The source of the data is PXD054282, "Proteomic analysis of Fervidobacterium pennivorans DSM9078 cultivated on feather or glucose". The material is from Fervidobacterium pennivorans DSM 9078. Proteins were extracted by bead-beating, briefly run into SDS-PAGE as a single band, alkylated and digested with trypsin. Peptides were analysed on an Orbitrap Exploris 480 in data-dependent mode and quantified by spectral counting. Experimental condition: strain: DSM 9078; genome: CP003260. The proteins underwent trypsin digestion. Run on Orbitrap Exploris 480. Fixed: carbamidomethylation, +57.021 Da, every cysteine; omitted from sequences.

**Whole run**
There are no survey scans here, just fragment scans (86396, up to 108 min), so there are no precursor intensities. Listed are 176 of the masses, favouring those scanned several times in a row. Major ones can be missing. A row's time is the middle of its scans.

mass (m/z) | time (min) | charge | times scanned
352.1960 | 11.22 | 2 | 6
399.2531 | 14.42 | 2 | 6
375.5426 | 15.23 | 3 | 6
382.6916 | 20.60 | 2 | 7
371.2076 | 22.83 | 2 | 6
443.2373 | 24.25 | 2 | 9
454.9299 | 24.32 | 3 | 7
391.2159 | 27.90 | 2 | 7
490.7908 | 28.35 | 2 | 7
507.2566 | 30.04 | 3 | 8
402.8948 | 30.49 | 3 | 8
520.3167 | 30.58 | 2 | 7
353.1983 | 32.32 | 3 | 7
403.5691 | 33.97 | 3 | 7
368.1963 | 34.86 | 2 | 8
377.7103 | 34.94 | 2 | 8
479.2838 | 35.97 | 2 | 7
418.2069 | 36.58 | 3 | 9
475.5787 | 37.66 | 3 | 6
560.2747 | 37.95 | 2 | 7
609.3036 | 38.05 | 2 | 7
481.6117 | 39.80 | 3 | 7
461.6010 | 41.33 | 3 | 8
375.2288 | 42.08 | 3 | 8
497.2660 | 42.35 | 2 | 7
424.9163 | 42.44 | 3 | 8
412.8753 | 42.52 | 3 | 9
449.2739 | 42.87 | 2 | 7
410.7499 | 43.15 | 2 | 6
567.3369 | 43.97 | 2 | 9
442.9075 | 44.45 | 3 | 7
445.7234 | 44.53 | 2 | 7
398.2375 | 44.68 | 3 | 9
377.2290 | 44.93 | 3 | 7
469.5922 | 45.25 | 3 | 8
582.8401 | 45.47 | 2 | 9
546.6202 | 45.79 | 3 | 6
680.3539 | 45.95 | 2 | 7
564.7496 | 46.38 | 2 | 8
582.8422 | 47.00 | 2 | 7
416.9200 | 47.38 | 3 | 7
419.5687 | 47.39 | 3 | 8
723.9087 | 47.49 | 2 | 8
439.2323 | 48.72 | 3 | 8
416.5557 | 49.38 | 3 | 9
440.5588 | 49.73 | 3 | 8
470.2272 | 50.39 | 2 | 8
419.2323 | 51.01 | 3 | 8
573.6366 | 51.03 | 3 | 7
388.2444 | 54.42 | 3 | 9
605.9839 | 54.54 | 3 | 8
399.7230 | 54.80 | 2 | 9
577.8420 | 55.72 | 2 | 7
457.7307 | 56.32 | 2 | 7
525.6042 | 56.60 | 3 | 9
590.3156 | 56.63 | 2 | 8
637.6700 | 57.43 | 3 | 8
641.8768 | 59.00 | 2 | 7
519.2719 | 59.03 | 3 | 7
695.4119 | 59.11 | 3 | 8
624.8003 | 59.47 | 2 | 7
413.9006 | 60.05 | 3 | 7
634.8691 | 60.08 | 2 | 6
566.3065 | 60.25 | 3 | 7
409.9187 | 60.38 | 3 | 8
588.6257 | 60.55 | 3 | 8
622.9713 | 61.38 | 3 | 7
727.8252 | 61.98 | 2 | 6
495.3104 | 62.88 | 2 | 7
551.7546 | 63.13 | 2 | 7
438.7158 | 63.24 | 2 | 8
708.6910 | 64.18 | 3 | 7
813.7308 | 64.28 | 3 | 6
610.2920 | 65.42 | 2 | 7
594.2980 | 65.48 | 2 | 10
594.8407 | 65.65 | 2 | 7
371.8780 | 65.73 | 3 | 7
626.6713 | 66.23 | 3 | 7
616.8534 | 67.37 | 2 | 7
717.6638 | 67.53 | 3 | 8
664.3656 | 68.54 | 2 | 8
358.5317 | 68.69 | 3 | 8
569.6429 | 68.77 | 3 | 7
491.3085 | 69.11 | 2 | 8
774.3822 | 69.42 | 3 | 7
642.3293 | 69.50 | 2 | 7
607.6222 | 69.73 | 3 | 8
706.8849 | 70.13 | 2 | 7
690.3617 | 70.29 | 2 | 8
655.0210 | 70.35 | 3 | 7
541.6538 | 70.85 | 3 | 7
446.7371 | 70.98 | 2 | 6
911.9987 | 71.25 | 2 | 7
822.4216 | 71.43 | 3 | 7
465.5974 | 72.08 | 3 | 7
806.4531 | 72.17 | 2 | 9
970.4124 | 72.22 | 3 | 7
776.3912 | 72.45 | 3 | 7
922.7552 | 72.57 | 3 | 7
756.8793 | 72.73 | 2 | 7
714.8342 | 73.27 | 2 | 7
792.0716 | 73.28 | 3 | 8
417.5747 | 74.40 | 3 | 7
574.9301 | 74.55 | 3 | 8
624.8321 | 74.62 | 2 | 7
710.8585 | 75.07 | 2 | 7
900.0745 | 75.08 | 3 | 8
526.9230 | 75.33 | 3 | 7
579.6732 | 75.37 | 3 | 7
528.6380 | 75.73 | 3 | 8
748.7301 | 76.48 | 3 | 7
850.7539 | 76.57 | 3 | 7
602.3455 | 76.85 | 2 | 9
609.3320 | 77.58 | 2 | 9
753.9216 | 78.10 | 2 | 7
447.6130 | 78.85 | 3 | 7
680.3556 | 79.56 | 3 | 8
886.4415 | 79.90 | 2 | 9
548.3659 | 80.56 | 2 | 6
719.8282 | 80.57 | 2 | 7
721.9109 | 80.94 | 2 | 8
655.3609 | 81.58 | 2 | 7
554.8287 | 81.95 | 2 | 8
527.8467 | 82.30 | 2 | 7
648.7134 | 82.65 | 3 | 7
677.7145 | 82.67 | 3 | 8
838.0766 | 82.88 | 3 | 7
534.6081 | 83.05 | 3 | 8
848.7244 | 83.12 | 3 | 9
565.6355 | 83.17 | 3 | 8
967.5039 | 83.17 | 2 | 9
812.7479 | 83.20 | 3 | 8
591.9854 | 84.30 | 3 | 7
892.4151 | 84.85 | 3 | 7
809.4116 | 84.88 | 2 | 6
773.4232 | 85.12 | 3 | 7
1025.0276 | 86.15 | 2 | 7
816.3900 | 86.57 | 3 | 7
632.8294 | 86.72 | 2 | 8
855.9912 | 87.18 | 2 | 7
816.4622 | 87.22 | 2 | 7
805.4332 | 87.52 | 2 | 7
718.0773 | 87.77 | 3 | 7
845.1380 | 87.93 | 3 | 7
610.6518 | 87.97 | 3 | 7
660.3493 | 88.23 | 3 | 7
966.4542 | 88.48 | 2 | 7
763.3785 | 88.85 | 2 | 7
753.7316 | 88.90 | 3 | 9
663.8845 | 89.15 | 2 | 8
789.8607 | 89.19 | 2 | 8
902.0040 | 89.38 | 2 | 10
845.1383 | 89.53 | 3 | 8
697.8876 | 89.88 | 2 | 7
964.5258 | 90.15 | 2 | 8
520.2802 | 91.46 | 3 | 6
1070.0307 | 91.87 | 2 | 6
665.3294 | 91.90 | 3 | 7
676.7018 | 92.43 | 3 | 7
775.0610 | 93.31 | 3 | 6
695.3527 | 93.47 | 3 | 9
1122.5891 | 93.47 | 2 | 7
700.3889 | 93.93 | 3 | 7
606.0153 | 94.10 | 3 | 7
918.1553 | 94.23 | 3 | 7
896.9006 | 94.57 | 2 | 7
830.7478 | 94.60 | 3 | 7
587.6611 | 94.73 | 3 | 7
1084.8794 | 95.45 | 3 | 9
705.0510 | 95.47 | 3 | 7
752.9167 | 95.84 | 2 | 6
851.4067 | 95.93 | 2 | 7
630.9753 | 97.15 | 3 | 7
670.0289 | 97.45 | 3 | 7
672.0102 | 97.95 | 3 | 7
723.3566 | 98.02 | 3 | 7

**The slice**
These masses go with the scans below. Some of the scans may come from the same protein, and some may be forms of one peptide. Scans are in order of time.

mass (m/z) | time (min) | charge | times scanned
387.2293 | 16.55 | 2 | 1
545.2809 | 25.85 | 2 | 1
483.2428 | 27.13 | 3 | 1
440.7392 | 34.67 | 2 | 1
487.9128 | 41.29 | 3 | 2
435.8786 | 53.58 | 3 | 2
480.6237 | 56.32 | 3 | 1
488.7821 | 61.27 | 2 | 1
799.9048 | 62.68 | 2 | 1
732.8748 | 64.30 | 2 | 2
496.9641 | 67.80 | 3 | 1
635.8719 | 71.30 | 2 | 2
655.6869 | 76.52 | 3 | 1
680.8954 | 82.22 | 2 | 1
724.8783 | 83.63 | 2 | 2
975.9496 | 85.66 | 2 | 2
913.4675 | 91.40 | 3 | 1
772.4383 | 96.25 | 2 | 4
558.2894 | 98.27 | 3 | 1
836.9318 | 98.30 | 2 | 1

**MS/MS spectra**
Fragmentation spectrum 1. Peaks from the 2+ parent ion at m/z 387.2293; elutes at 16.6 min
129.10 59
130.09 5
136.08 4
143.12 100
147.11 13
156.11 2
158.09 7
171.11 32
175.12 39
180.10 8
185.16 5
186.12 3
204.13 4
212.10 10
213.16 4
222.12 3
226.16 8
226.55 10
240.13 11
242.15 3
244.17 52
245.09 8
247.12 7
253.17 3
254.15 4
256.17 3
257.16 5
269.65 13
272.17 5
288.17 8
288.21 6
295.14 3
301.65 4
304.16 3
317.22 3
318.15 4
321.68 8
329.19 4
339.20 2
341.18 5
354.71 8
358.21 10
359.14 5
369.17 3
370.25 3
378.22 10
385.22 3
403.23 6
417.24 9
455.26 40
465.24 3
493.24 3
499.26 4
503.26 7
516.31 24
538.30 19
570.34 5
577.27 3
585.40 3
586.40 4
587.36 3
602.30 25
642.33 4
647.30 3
Interpreted peaks: 175.12 [y1 +R] | 304.16 [y2 +E] | 403.23 [y3 +V] | 516.31 [y4 +I] | 158.09 [y1-NH3] | 385.22 [y3-H2O] | 240.13 [b3-H2O] | 378.22 [precursor-H2O^2+]
Top candidate: GSLIVER, probability 45% or GSIIVER, probability 15%
I/L variants: identical fragment masses.

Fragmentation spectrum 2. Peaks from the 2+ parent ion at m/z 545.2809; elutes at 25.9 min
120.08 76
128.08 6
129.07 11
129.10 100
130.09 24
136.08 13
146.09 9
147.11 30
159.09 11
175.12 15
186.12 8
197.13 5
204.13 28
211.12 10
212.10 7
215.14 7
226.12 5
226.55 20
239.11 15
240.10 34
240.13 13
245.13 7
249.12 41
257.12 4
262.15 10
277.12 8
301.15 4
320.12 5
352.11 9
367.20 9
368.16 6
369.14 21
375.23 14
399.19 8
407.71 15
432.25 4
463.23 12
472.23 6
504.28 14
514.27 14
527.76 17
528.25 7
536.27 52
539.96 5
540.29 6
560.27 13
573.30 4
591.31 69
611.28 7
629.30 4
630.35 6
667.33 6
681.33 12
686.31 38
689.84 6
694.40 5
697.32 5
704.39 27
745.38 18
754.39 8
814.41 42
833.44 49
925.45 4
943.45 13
Interpreted peaks: 175.12 [y1 +R] | 375.23 [y3 +IS] | 504.28 [y4 +E] | 591.31 [y5 +S] | 704.39 [y6 +I] | 833.44 [y7 +E] | 257.12 [b2 +QQ] | 245.13 [y2-NH3] | 573.30 [y5-H2O] | 239.11 [b2-H2O] | 240.10 [b2-NH3] | 368.16 [b3-H2O] | 369.14 [b3-NH3] | 697.32 [b6-H2O] | 536.27 [precursor-H2O^2+]
Top candidate: QQEISEISR, probability 99%

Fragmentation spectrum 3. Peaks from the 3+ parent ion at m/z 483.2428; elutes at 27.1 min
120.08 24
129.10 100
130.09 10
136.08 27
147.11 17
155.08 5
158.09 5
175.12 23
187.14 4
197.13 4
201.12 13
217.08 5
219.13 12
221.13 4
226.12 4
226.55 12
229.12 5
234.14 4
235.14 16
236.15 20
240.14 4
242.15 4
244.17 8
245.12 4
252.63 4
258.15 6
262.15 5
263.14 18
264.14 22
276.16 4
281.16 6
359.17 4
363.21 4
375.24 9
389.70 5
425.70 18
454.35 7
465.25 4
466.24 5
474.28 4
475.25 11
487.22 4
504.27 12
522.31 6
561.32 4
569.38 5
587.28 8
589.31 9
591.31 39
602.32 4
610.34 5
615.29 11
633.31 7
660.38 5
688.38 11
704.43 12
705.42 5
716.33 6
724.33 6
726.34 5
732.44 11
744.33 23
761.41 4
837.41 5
Against scan 2, this peptide measures about 358.16 Da heavier. Recurring here: that scan's y1, y3, y4 and y5. Moved by the same mass: scan 2's b2 to 615.29 (b5 here).
Interpreted peaks: 175.12 [y1 +R] | 262.15 [y2 +S] | 375.24 [y3 +I] | 504.27 [y4 +E] | 591.31 [y5 +S] | 359.17 [b3 +DSR] | 487.22 [b4 +Q] | 615.29 [b5 +Q] | 744.33 [b6 +E] | 158.09 [y1-NH3] | 245.12 [y2-NH3] | 716.33 [a6]
Top candidate: DSRQQEISEISR, probability 99%

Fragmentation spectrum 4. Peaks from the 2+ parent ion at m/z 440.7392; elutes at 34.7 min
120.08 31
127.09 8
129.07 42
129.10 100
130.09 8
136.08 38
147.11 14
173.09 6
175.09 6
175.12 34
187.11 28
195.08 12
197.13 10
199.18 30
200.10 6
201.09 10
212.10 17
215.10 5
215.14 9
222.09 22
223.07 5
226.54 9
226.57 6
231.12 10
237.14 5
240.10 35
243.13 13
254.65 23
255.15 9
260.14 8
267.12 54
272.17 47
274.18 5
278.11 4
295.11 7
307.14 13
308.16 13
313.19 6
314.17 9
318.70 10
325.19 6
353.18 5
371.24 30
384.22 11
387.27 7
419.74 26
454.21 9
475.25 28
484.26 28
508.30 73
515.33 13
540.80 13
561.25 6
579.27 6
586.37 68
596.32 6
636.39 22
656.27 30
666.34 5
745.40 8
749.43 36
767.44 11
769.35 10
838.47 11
Interpreted peaks: 175.12 [y1 +R] | 274.18 [y2 +V] | 387.27 [y3 +I] | 515.33 [y4 +Q] | 586.37 [y5 +A] | 749.43 [y6 +Y] | 295.11 [b2 +MY] | 267.12 [a2] | 313.19 [int(AQI)] | 136.08 [imm(Y)]
Top candidate: MYAQIVR, probability 99%

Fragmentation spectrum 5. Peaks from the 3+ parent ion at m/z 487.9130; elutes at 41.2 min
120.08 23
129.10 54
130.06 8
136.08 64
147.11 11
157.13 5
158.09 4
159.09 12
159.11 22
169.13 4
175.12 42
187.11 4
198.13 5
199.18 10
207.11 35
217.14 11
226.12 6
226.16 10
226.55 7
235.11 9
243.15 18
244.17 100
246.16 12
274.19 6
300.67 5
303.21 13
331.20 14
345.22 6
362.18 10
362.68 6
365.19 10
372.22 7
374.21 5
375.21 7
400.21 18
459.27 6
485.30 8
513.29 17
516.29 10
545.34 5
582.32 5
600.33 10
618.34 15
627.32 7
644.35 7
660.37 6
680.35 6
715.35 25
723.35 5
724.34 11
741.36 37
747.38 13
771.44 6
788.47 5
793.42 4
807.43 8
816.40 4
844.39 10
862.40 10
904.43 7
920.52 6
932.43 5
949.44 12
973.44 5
Interpreted peaks: 175.12 [y1 +R] | 303.21 [y2 +K] | 618.34 [y4 +EW] | 747.38 [y5 +E] | 862.40 [y6 +D] | 949.44 [y7 +S] | 400.21 [b3 +RGW] | 513.29 [b4 +L] | 600.33 [b5 +S] | 300.67 [b5^2+] | 715.35 [b6 +D] | 844.39 [b7 +E] | 973.44 [b8 +E] | 158.09 [y1-NH3] | 365.19 [y5-H2O^2+] | 582.32 [b5-H2O] | 372.22 [a3] | 485.30 [a4] | 816.40 [a7] | 159.09 [imm(W)]
Top candidate: RGWLSDEEWKR, probability 99%

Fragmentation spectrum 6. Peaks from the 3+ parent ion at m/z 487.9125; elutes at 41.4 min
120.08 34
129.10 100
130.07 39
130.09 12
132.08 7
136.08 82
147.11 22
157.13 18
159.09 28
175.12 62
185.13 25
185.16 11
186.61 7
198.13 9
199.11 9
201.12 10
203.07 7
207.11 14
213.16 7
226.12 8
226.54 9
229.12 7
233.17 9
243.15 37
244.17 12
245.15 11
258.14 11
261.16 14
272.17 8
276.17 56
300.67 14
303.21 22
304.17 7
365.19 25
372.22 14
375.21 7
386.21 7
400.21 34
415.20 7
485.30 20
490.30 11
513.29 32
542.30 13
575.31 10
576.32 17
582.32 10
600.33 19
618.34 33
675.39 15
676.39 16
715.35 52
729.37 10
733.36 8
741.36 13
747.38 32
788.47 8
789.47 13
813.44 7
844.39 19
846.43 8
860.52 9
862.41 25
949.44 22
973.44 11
Same precursor as scan 5 and at about the same time. The peaks in common include scan 5's b7, b8, y1, y2, y4, y5, y6 and y7.
Interpreted peaks: 175.12 [y1 +R] | 303.21 [y2 +K] | 245.15 [y3^2+ +W] | 618.34 [y4 +E] | 747.38 [y5 +E] | 862.41 [y6 +D] | 949.44 [y7 +S] | 400.21 [b3 +RGW] | 513.29 [b4 +L] | 600.33 [b5 +S] | 300.67 [b5^2+] | 715.35 [b6 +D] | 844.39 [b7 +E] | 973.44 [b8 +E] | 729.37 [y5-H2O] | 365.19 [y5-H2O^2+] | 372.22 [a3] | 485.30 [a4] | 159.09 [imm(W)]
Top candidate: RGWLSDEEWKR, probability 99%

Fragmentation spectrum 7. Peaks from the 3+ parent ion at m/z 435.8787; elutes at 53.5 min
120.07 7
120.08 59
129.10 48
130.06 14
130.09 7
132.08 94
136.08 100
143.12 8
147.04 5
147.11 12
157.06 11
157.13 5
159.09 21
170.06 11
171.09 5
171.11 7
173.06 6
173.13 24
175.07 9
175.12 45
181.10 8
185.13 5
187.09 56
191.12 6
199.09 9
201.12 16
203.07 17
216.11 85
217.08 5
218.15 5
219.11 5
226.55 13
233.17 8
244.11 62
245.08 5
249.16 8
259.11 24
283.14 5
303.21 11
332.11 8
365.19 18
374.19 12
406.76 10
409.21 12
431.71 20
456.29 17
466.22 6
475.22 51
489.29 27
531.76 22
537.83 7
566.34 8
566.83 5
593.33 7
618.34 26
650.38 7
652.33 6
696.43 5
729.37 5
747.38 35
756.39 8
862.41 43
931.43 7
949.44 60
Compared with scan 6, this peptide measures about 156.10 Da lighter. The peaks in common include that scan's y1, y2, y4, y5, y6 and y7. Moved by the same mass: scan 6's b3 to 244.11 (b2 here).
Interpreted peaks: 175.12 [y1 +R] | 303.21 [y2 +K] | 489.29 [y3 +W] | 618.34 [y4 +E] | 747.38 [y5 +E] | 374.19 [y5^2+] | 862.41 [y6 +D] | 431.71 [y6^2+] | 949.44 [y7 +S] | 475.22 [y7^2+] | 531.76 [y8^2+ +L] | 244.11 [b2 +GW] | 729.37 [y5-H2O] | 365.19 [y5-H2O^2+] | 931.43 [y7-H2O] | 466.22 [y7-H2O^2+] | 216.11 [a2] | 173.13 [int(LS-CO)] | 175.07 [int(SD-CO)] | 201.12 [int(LS)] | 203.07 [int(SD)] | 217.08 [int(DE-CO)] | 245.08 [int(DE)] | 332.11 [int(SDE)] | 159.09 [imm(W)]
Top candidate: GWLSDEEWKR, probability 99%

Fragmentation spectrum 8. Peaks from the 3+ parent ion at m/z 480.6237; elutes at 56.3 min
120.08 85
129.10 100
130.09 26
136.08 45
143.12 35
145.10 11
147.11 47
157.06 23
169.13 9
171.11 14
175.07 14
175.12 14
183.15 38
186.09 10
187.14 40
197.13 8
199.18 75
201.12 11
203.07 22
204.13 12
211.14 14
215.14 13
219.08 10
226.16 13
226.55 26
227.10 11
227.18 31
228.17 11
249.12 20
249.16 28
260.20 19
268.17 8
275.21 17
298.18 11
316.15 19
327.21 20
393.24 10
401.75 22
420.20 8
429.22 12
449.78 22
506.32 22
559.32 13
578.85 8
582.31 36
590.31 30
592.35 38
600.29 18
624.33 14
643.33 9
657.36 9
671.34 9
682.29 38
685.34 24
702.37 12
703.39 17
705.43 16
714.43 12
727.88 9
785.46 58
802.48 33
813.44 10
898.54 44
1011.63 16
Interpreted peaks: 147.11 [y1 +K] | 204.13 [y2 +G] | 714.43 [y7] | 785.46 [y8 +A] | 393.24 [y8^2+] | 898.54 [y9 +I] | 449.78 [y9^2+] | 1011.63 [y10 +I] | 506.32 [y10^2+] | 203.07 [b2 +SD] | 316.15 [b3 +L] | 129.10 [y1-H2O] | 130.09 [y1-NH3] | 175.07 [a2]
Top candidate: SDLIIIAARPSVGK, probability 99%

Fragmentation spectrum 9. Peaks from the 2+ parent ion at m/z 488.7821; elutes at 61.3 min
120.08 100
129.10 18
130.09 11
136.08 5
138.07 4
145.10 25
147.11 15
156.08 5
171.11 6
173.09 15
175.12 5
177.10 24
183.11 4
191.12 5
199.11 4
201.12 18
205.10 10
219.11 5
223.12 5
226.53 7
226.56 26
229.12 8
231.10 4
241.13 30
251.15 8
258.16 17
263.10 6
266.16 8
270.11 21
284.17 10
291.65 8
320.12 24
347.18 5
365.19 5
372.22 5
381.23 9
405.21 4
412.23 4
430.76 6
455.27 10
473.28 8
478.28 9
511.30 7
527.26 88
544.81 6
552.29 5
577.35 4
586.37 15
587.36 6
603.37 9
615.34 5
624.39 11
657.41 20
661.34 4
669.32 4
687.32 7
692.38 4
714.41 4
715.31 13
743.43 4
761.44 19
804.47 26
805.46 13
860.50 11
Interpreted peaks: 175.12 [y1 +R] | 473.28 [y4 +NLA] | 586.37 [y5 +L] | 657.41 [y6 +A] | 804.47 [y7 +F] | 173.09 [b2 +TA] | 455.27 [y4-H2O] | 145.10 [a2] | 120.08 [imm(F)]
Top candidate: TAFALNLAR, probability 99%

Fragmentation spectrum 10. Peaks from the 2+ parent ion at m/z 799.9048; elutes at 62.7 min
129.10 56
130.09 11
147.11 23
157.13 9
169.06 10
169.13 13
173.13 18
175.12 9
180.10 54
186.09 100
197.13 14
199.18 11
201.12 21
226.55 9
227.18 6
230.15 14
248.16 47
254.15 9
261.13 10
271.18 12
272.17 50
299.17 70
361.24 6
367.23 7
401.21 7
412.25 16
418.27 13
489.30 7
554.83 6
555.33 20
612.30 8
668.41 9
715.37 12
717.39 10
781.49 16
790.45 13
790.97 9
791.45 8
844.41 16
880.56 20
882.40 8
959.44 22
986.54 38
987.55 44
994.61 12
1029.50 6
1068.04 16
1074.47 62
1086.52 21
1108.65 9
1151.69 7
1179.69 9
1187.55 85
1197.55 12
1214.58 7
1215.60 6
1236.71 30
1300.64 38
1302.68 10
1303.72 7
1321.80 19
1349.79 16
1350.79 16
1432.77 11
Interpreted peaks: 175.12 [y1 +R] | 401.21 [y3 +EP] | 715.37 [y6 +SNL] | 844.41 [y7 +E] | 959.44 [y8 +D] | 1074.47 [y9 +D] | 1187.55 [y10 +I] | 1300.64 [y11 +I] | 186.09 [b2 +AN] | 299.17 [b3 +I] | 412.25 [b4 +I] | 169.06 [b2-NH3] | 271.18 [a3]
Top candidate: ANIIIDDESNLEPR, probability 99%

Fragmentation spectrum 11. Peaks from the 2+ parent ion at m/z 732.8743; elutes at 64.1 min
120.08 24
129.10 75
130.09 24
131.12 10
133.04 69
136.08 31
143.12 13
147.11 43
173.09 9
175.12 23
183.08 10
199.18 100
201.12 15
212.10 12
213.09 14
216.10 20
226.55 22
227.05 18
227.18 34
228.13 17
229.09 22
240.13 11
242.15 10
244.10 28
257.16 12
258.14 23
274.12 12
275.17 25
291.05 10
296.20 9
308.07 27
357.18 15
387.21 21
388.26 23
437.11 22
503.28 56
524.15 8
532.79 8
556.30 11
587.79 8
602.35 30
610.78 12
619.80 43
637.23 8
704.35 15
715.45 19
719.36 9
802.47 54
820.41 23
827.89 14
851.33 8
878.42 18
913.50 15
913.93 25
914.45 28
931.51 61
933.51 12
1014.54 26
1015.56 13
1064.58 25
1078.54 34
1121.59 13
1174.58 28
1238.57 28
Interpreted peaks: 147.11 [y1 +K] | 275.17 [y2 +Q] | 388.26 [y3 +L] | 503.28 [y4 +D] | 602.35 [y5 +V] | 802.47 [y7 +SL] | 931.51 [y8 +E] | 1078.54 [y9 +M[Oxidation]] | 1238.57 [y10 +C] | 619.80 [y10^2+] | 227.18 [b2 +LL] | 387.21 [b3 +C] | 129.10 [y1-H2O] | 130.09 [y1-NH3] | 257.16 [y2-H2O] | 258.14 [y2-NH3] | 913.50 [y8-H2O] | 1014.54 [y9-CH4SO] | 1174.58 [y10-CH4SO] | 587.79 [y10-CH4SO^2+] | 610.78 [y10-H2O^2+] | 199.18 [a2] | 201.12 [int(SL)] | 242.15 [int(LQ)] | 274.12 [int(LC)] | 308.07 [int(CM[Oxidation])] | 357.18 [int(DLQ)] | 437.11 [int(CM[Oxidation]E)] | 524.15 [int(CM[Oxidation]ES)] | 133.04 [imm(C(cam))]
Top candidate: LLCM[Oxidation]ESLVDLQK, probability 99%

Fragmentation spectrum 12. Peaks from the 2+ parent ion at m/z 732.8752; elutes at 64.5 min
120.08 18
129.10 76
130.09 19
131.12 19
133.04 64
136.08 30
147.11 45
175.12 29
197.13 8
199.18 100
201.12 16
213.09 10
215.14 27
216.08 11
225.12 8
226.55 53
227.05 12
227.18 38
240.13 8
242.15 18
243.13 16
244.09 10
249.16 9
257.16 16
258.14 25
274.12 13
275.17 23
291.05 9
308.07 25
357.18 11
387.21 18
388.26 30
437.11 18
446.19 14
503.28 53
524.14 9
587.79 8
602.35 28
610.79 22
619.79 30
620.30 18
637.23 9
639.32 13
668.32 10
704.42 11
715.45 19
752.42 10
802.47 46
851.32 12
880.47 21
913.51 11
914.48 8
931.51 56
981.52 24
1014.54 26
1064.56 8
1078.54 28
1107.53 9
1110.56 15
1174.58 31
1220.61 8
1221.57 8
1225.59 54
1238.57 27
Same precursor as scan 11 and at about the same time. The peaks in common include that scan's y3, y4, y5, y7, y8, y9, y10 and y10^2+.
Interpreted peaks: 147.11 [y1 +K] | 275.17 [y2 +Q] | 388.26 [y3 +L] | 503.28 [y4 +D] | 602.35 [y5 +V] | 802.47 [y7 +SL] | 931.51 [y8 +E] | 1078.54 [y9 +M[Oxidation]] | 1238.57 [y10 +C] | 619.79 [y10^2+] | 227.18 [b2 +LL] | 387.21 [b3 +C] | 129.10 [y1-H2O] | 130.09 [y1-NH3] | 257.16 [y2-H2O] | 258.14 [y2-NH3] | 913.51 [y8-H2O] | 914.48 [y8-NH3] | 1014.54 [y9-CH4SO] | 1174.58 [y10-CH4SO] | 587.79 [y10-CH4SO^2+] | 610.79 [y10-H2O^2+] | 199.18 [a2] | 201.12 [int(SL)] | 242.15 [int(LQ)] | 274.12 [int(LC)] | 308.07 [int(CM[Oxidation])] | 357.18 [int(DLQ)] | 437.11 [int(CM[Oxidation]E)] | 524.14 [int(CM[Oxidation]ES)] | 133.04 [imm(C(cam))]
Top candidate: LLCM[Oxidation]ESLVDLQK, probability 99%

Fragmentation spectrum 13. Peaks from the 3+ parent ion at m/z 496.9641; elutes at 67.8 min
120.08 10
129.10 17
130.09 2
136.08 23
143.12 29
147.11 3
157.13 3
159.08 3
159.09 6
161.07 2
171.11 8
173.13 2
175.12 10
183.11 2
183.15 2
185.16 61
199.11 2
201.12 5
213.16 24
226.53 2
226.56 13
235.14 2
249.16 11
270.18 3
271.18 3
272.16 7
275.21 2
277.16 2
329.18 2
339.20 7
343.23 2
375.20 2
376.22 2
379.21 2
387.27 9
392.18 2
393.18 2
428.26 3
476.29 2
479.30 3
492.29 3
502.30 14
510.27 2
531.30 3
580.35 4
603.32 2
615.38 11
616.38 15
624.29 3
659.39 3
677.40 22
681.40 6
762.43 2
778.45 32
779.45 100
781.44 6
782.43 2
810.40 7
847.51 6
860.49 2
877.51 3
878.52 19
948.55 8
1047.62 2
Interpreted peaks: 147.11 [y1 +K] | 275.21 [y2 +K] | 479.30 [y4 +GF] | 580.35 [y5 +T] | 677.40 [y6 +P] | 339.20 [y6^2+] | 847.51 [y8 +GI] | 948.55 [y9 +T] | 1047.62 [y10 +V] | 171.11 [b2 +GL] | 272.16 [b3 +T] | 329.18 [b4 +G] | 129.10 [y1-H2O] | 130.09 [y1-NH3] | 659.39 [y6-H2O] | 681.40 [b8-H2O] | 143.12 [a2] | 270.18 [int(GLV)] | 120.08 [imm(F)]
Top candidate: GLTGLVTGIPTGFKK, probability 99%

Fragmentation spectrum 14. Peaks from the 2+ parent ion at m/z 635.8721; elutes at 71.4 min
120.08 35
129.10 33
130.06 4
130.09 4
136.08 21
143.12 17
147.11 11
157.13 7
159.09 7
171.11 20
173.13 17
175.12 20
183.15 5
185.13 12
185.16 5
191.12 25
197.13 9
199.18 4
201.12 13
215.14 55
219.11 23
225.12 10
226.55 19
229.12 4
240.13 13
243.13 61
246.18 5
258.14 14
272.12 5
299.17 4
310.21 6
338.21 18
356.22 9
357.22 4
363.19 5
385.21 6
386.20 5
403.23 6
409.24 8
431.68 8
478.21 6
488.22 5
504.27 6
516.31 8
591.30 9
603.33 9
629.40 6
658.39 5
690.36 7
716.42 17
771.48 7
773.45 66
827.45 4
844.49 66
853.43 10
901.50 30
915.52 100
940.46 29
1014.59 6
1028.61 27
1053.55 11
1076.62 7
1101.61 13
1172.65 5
Interpreted peaks: 175.12 [y1 +R] | 403.23 [y3 +VE] | 516.31 [y4 +I] | 629.40 [y5 +L] | 716.42 [y6 +S] | 773.45 [y7 +G] | 844.49 [y8 +A] | 915.52 [y9 +A] | 1028.61 [y10 +I] | 243.13 [b2 +EL] | 356.22 [b3 +I] | 386.20 [y3-NH3] | 827.45 [y8-NH3] | 225.12 [b2-H2O] | 338.21 [b3-H2O] | 409.24 [b4-H2O] | 215.14 [a2] | 157.13 [int(IA-CO)] | 173.13 [int(SL-CO)] | 185.13 [int(IA)] | 201.12 [int(SL)] | 229.12 [int(VE)] | 240.13 [int(GSL-H2O)] | 258.14 [int(GSL)]
Top candidate: ELIAAGSLIVER, probability 99%
Probably co-isolated: AFISYVIDSEK/2 at m/z 636.33, with 147.11 [y1] | 219.11 [b2] | 363.19 [y3] | 478.21 [y4] | 591.30 [y5] | 690.36 [y6] | 853.43 [y7] | 940.46 [y8] | 1053.55 [y9]

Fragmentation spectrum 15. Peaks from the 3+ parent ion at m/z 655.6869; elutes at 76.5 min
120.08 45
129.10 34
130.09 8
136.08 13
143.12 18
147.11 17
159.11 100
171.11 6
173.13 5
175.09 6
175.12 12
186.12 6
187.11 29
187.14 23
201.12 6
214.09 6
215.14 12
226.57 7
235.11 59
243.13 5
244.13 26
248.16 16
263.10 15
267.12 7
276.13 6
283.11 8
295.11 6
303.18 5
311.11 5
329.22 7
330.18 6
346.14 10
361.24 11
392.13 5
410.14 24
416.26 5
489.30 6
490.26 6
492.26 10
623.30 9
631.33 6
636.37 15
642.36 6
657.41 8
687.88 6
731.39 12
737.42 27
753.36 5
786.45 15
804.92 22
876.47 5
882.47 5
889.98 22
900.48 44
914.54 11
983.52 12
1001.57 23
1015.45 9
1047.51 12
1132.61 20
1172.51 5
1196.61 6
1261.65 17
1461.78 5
Interpreted peaks: 175.12 [y1 +R] | 303.18 [y2 +Q] | 416.26 [y3 +I] | 657.41 [y5 +QL] | 786.45 [y6 +E] | 914.54 [y7 +K] | 1001.57 [y8 +S] | 1132.61 [y9 +M] | 1261.65 [y10 +E] | 631.33 [y10^2+] | 687.88 [y11^2+ +L] | 1461.78 [y12 +S] | 731.39 [y12^2+] | 804.92 [y13^2+ +F] | 889.98 [y15^2+ +GI] | 187.11 [b2 +SV] | 244.13 [b3 +G] | 159.11 [a2] | 143.12 [int(GI-CO)] | 171.11 [int(GI)] | 173.13 [int(SL-CO)] | 201.12 [int(SL)] | 215.14 [int(LE-CO)] | 235.11 [int(FS)] | 243.13 [int(LE)] | 120.08 [imm(F)]
Top candidate: SVGIFSLEMSKEQLIQR, probability 99%

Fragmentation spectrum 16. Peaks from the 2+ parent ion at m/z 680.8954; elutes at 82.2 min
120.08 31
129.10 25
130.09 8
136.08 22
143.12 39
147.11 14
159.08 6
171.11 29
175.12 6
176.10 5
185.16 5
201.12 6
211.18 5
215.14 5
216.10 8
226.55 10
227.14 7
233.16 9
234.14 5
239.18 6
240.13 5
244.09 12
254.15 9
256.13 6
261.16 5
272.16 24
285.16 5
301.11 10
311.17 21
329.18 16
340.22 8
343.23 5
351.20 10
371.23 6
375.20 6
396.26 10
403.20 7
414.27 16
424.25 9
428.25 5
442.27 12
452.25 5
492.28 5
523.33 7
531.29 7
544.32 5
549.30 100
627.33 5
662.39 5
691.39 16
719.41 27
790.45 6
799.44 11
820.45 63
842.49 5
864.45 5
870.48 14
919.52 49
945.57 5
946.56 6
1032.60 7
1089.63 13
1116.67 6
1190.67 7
Relative to scan 13, this peptide measures about 128.09 Da lighter. The peaks in common include scan 13's b2, b3, b4 and y1. Shifted by that mass: that scan's y4 to 351.20 (y3 here), y5 to 452.25 (y4 here), y6 to 549.30 (y5 here), y8 to 719.41 (y7 here), y9 to 820.45 (y8 here).
Interpreted peaks: 147.11 [y1 +K] | 351.20 [y3 +GF] | 452.25 [y4 +T] | 549.30 [y5 +P] | 662.39 [y6 +I] | 719.41 [y7 +G] | 820.45 [y8 +T] | 919.52 [y9 +V] | 1032.60 [y10 +L] | 1089.63 [y11 +G] | 1190.67 [y12 +T] | 171.11 [b2 +GL] | 272.16 [b3 +T] | 329.18 [b4 +G] | 442.27 [b5 +L] | 129.10 [y1-H2O] | 130.09 [y1-NH3] | 531.29 [y5-H2O] | 254.15 [b3-H2O] | 311.17 [b4-H2O] | 424.25 [b5-H2O] | 523.33 [b6-H2O] | 143.12 [a2] | 414.27 [a5] | 159.08 [int(TG)] | 201.12 [int(VT)] | 215.14 [int(LT)] | 256.13 [int(PTG)] | 371.23 [int(TGLV)] | 403.20 [int(PTGF)] | 120.08 [imm(F)]
Top candidate: GLTGLVTGIPTGFK, probability 99%
Probably co-isolated: RLVPGFEAPTNAVFALANR/3 at m/z 681.71, with 175.12 [y1] | 544.32 [y5] | 691.39 [y6] | 790.45 [y7] | 799.44 [b7] | 870.48 [b8]

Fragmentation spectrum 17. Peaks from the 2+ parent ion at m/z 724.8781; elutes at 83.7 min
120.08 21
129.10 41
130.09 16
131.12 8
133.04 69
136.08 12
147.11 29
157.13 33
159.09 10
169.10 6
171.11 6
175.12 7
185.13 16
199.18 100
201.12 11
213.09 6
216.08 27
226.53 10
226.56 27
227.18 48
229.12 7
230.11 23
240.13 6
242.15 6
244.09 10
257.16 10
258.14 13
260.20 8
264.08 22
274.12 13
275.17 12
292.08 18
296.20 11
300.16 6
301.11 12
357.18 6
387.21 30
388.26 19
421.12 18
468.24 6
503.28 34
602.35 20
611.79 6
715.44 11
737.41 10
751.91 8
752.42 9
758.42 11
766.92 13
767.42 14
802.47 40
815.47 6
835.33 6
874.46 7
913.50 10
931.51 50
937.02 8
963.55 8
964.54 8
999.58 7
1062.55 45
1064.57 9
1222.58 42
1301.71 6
Compared with scan 11, this peptide measures about 15.99 Da lighter. The peaks in common include scan 11's b3, y1, y2, y3, y4, y5, y7 and y8. Moved by the same mass, divided by the ion's charge: that scan's y9 to 1062.55, y10 to 1222.58, y10^2+ to 611.79.
Interpreted peaks: 147.11 [y1 +K] | 275.17 [y2 +Q] | 388.26 [y3 +L] | 503.28 [y4 +D] | 602.35 [y5 +V] | 715.44 [y6 +L] | 802.47 [y7 +S] | 931.51 [y8 +E] | 1062.55 [y9 +M] | 1222.58 [y10 +C] | 611.79 [y10^2+] | 227.18 [b2 +LL] | 387.21 [b3 +C] | 129.10 [y1-H2O] | 130.09 [y1-NH3] | 257.16 [y2-H2O] | 258.14 [y2-NH3] | 913.50 [y8-H2O] | 199.18 [a2] | 201.12 [int(SL)] | 229.12 [int(DL)] | 242.15 [int(LQ)] | 264.08 [int(CM-CO)] | 274.12 [int(LC)] | 292.08 [int(CM)] | 357.18 [int(DLQ)] | 421.12 [int(CME)] | 133.04 [imm(C(cam))]
Top candidate: LLCMESLVDLQK, probability 99%

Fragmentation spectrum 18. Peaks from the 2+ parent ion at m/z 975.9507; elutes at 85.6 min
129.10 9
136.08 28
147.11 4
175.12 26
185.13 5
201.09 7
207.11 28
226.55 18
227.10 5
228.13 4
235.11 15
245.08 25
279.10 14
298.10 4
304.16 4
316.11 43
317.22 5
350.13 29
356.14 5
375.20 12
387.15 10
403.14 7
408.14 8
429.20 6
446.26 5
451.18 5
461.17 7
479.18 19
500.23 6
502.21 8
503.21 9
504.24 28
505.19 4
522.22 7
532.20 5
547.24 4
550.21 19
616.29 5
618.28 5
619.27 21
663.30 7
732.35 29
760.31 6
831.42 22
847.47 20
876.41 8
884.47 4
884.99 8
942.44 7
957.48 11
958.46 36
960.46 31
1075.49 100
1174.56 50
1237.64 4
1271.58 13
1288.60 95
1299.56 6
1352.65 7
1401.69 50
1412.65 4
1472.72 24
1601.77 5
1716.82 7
Interpreted peaks: 175.12 [y1 +R] | 304.16 [y2 +E] | 375.20 [y3 +A] | 504.24 [y4 +E] | 619.27 [y5 +D] | 732.35 [y6 +L] | 831.42 [y7 +V] | 960.46 [y8 +E] | 1075.49 [y9 +D] | 1174.56 [y10 +V] | 1288.60 [y11 +N] | 1401.69 [y12 +L] | 1472.72 [y13 +A] | 1601.77 [y14 +E] | 235.11 [b2 +AY] | 350.13 [b3 +D] | 479.18 [b4 +E] | 550.21 [b5 +A] | 663.30 [b6 +L] | 876.41 [b8 +NV] | 1271.58 [y11-NH3] | 461.17 [b4-H2O] | 532.20 [b5-H2O] | 760.31 [b7-NH3] | 207.11 [a2] | 451.18 [a4] | 522.22 [a5] | 185.13 [int(AL)] | 201.09 [int(EA)] | 228.13 [int(LN)] | 245.08 [int(DE)] | 279.10 [int(YD)] | 298.10 [int(DEA-H2O)] | 316.11 [int(DEA)] | 408.14 [int(YDE)] | 429.20 [int(DEAL)] | 136.08 [imm(Y)]
Top candidate: AYDEALNVDEVLDEAER, probability 99%

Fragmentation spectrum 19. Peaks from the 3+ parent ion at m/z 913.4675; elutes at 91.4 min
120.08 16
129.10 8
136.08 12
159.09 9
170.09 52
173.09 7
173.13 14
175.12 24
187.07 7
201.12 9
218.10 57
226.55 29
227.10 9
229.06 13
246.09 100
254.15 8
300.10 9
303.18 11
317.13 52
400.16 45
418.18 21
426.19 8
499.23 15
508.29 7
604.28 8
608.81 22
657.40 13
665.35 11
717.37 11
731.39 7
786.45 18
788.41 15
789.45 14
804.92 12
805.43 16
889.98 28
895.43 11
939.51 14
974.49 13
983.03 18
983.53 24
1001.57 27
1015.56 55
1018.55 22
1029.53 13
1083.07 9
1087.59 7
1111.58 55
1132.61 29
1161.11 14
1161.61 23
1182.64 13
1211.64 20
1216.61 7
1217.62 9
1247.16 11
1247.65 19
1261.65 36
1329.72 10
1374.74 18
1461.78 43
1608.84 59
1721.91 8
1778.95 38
Relative to scan 15, the neutral mass is about 773.34 Da heavier. Shared peaks include scan 15's y6, y8, y9, y10, y12, y12^2+, y13^2+ and y15^2+.
Interpreted peaks: 175.12 [y1 +R] | 303.18 [y2 +Q] | 657.40 [y5 +QLI] | 786.45 [y6 +E] | 1001.57 [y8 +SK] | 1132.61 [y9 +M] | 1261.65 [y10 +E] | 1374.74 [y11 +L] | 1461.78 [y12 +S] | 731.39 [y12^2+] | 1608.84 [y13 +F] | 804.92 [y13^2+] | 1721.91 [y14 +I] | 1778.95 [y15 +G] | 889.98 [y15^2+] | 939.51 [y16^2+ +V] | 983.03 [y17^2+ +S] | 1018.55 [y18^2+ +A] | 1083.07 [y19^2+ +E] | 1111.58 [y20^2+ +G] | 1161.11 [y21^2+ +V] | 1211.64 [y22^2+ +T] | 1247.16 [y23^2+ +A] | 246.09 [b2 +NM] | 317.13 [b3 +A] | 418.18 [b4 +T] | 229.06 [b2-NH3] | 300.10 [b3-NH3] | 400.16 [b4-H2O] | 499.23 [b5-H2O] | 218.10 [a2] | 173.09 [int(AT)] | 173.13 [int(TV-CO)] | 187.07 [int(GE)] | 201.12 [int(TV)] | 120.08 [imm(F)] | 805.43 [y13^2+ iso1] | 983.53 [y17^2+ iso1] | 1161.61 [y21^2+ iso1]
Top candidate: NMATVGEASVGIFSLEMSKEQLIQR, probability 99%

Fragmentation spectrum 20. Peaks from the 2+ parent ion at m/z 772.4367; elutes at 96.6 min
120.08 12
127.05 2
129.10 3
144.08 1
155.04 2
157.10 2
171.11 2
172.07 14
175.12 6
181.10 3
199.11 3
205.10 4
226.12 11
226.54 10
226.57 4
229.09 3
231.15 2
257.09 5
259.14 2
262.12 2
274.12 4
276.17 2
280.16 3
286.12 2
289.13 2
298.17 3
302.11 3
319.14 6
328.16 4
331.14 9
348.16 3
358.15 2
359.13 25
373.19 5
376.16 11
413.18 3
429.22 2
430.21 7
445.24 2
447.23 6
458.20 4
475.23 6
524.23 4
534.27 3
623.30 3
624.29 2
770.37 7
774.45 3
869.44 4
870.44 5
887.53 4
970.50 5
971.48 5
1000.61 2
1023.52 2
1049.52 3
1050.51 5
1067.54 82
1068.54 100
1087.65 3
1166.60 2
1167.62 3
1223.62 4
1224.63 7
Interpreted peaks: 175.12 [y1 +R] | 774.45 [y7] | 887.53 [y8 +I] | 1000.61 [y9 +I] | 1087.65 [y10 +S] | 358.15 [b3 +ELD]
Top candidate: ELDVSIIALSQLSR, probability 90%
Probably co-isolated: GNFGVPTVFVSMMR/2 at m/z 771.38, with 172.07 [b2] | 319.14 [b3] | 376.16 [b4] | 475.23 [b5] | 524.23 [y4] | 623.30 [y5] | 770.37 [y6] | 869.44 [y7] | 1067.54 [y9] | 1166.60 [y10] | 1223.62 [y11]

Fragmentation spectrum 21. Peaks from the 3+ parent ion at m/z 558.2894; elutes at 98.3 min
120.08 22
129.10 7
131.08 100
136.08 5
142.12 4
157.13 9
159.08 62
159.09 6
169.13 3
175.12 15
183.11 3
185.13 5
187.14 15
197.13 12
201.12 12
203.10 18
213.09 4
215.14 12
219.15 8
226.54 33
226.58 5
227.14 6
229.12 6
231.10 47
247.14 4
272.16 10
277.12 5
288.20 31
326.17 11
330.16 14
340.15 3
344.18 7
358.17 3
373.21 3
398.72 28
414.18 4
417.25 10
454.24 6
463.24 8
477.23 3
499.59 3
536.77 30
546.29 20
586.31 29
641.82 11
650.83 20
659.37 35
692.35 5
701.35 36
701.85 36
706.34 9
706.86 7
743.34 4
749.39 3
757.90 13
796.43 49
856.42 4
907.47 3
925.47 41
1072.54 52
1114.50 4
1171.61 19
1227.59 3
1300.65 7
Interpreted peaks: 175.12 [y1 +R] | 288.20 [y2 +L] | 417.25 [y3 +E] | 546.29 [y4 +E] | 659.37 [y5 +L] | 796.43 [y6 +H] | 398.72 [y6^2+] | 925.47 [y7 +E] | 463.24 [y7^2+] | 1072.54 [y8 +F] | 536.77 [y8^2+] | 1171.61 [y9 +V] | 586.31 [y9^2+] | 1300.65 [y10 +E] | 650.83 [y10^2+] | 701.35 [y11^2+ +T] | 757.90 [y12^2+ +L] | 159.08 [b2 +SA] | 272.16 [b3 +L] | 373.21 [b4 +T] | 907.47 [y7-H2O] | 641.82 [y10-H2O^2+] | 692.35 [y11-H2O^2+] | 131.08 [a2] | 157.13 [int(AL-CO)] | 185.13 [int(AL)] | 187.14 [int(LT-CO)] | 197.13 [int(LT-H2O)] | 201.12 [int(EV-CO)] | 203.10 [int(TE-CO)] | 213.09 [int(TE-H2O)] | 215.14 [int(LT)] | 219.15 [int(VF-CO)] | 229.12 [int(EV)] | 231.10 [int(TE)] | 247.14 [int(VF)] | 277.12 [int(FE)] | 326.17 [int(LTE-H2O)] | 330.16 [int(TEV)] | 344.18 [int(LTE)] | 414.18 [int(FEH)] | 477.23 [int(TEVF)] | 120.08 [imm(F)] | 701.85 [y11^2+ iso1]
Top candidate: SALTEVFEHLEELR, probability 99%

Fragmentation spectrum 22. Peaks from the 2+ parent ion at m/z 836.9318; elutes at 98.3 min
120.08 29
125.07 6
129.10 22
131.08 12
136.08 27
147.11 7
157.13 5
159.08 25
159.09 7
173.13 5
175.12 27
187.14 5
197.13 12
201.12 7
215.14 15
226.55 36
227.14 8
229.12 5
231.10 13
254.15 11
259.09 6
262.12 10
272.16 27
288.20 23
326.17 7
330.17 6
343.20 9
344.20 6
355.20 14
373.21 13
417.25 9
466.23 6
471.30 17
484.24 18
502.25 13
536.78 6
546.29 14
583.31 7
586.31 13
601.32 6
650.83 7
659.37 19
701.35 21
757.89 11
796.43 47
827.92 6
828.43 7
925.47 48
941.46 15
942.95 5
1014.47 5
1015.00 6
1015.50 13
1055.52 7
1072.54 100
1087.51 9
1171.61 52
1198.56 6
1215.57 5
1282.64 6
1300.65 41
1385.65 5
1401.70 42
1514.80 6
The same neutral mass as scan 21, in a different charge state and at about the same time. Shared peaks include that scan's y8, y8^2+, y9, y9^2+, y10, y10^2+, y11^2+ and y12^2+.
Interpreted peaks: 175.12 [y1 +R] | 288.20 [y2 +L] | 417.25 [y3 +E] | 546.29 [y4 +E] | 659.37 [y5 +L] | 796.43 [y6 +H] | 925.47 [y7 +E] | 1072.54 [y8 +F] | 536.78 [y8^2+] | 1171.61 [y9 +V] | 586.31 [y9^2+] | 1300.65 [y10 +E] | 650.83 [y10^2+] | 1401.70 [y11 +T] | 701.35 [y11^2+] | 757.89 [y12^2+ +L] | 159.08 [b2 +SA] | 272.16 [b3 +L] | 373.21 [b4 +T] | 502.25 [b5 +E] | 601.32 [b6 +V] | 1385.65 [b12] | 1055.52 [y8-NH3] | 1282.64 [y10-H2O] | 254.15 [b3-H2O] | 355.20 [b4-H2O] | 484.24 [b5-H2O] | 583.31 [b6-H2O] | 131.08 [a2] | 827.92 [precursor-H2O^2+] | 187.14 [int(LT-CO)] | 197.13 [int(LT-H2O)] | 201.12 [int(EV-CO)] | 215.14 [int(LT)] | 229.12 [int(EV)] | 231.10 [int(TE)] | 259.09 [int(EE)] | 330.17 [int(TEV)] | 120.08 [imm(F)] | 828.43 [precursor-H2O^2+ iso1]
Top candidate: SALTEVFEHLEELR, probability 99%

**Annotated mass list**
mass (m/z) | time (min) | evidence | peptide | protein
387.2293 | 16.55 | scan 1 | GSLIVER (only a guess) | Replicative DNA helicase (H9UA44), if the peptide is right
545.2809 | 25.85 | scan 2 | QQEISEISR | Replicative DNA helicase (H9UA44)
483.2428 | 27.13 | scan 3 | DSRQQEISEISR | Replicative DNA helicase (H9UA44)
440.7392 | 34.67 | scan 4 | MYAQIVR | Replicative DNA helicase (H9UA44)
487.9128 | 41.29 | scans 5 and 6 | RGWLSDEEWKR | Replicative DNA helicase (H9UA44)
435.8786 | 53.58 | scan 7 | GWLSDEEWKR | Replicative DNA helicase (H9UA44)
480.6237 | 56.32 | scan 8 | SDLIIIAARPSVGK | Replicative DNA helicase (H9UA44)
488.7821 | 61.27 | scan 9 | TAFALNLAR | Replicative DNA helicase (H9UA44)
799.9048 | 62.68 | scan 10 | ANIIIDDESNLEPR | Replicative DNA helicase (H9UA44)
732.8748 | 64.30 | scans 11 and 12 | LLCM[Oxidation]ESLVDLQK | Replicative DNA helicase (H9UA44)
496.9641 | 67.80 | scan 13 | GLTGLVTGIPTGFKK | Replicative DNA helicase (H9UA44)
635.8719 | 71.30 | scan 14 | ELIAAGSLIVER | Replicative DNA helicase (H9UA44)
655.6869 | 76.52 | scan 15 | SVGIFSLEMSKEQLIQR | Replicative DNA helicase (H9UA44)
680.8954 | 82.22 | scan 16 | GLTGLVTGIPTGFK | Replicative DNA helicase (H9UA44)
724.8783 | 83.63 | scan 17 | LLCMESLVDLQK | Replicative DNA helicase (H9UA44)
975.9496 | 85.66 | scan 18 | AYDEALNVDEVLDEAER | Replicative DNA helicase (H9UA44)
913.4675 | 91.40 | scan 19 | NMATVGEASVGIFSLEMSKEQLIQR | Replicative DNA helicase (H9UA44)
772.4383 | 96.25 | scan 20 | ELDVSIIALSQLSR | Replicative DNA helicase (H9UA44)
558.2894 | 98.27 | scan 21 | SALTEVFEHLEELR | Replicative DNA helicase (H9UA44)
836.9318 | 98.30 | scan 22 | SALTEVFEHLEELR | Replicative DNA helicase (H9UA44)

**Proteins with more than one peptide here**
- Scans 2, 3, 4, 5, 6, 7, 8, 9, 10, 11, 12, 13, 14, 15, 16, 17, 18, 19, 20, 21 and 22: 17 peptides of Replicative DNA helicase (Ferpe_0238, H9UA44). These scans cover residues 98-104, 111-139, 158-171, 177-191, 202-261, 264-274, 285-298, 332-343 and 351-364 of its 448 residues. Scan 1 may belong here too.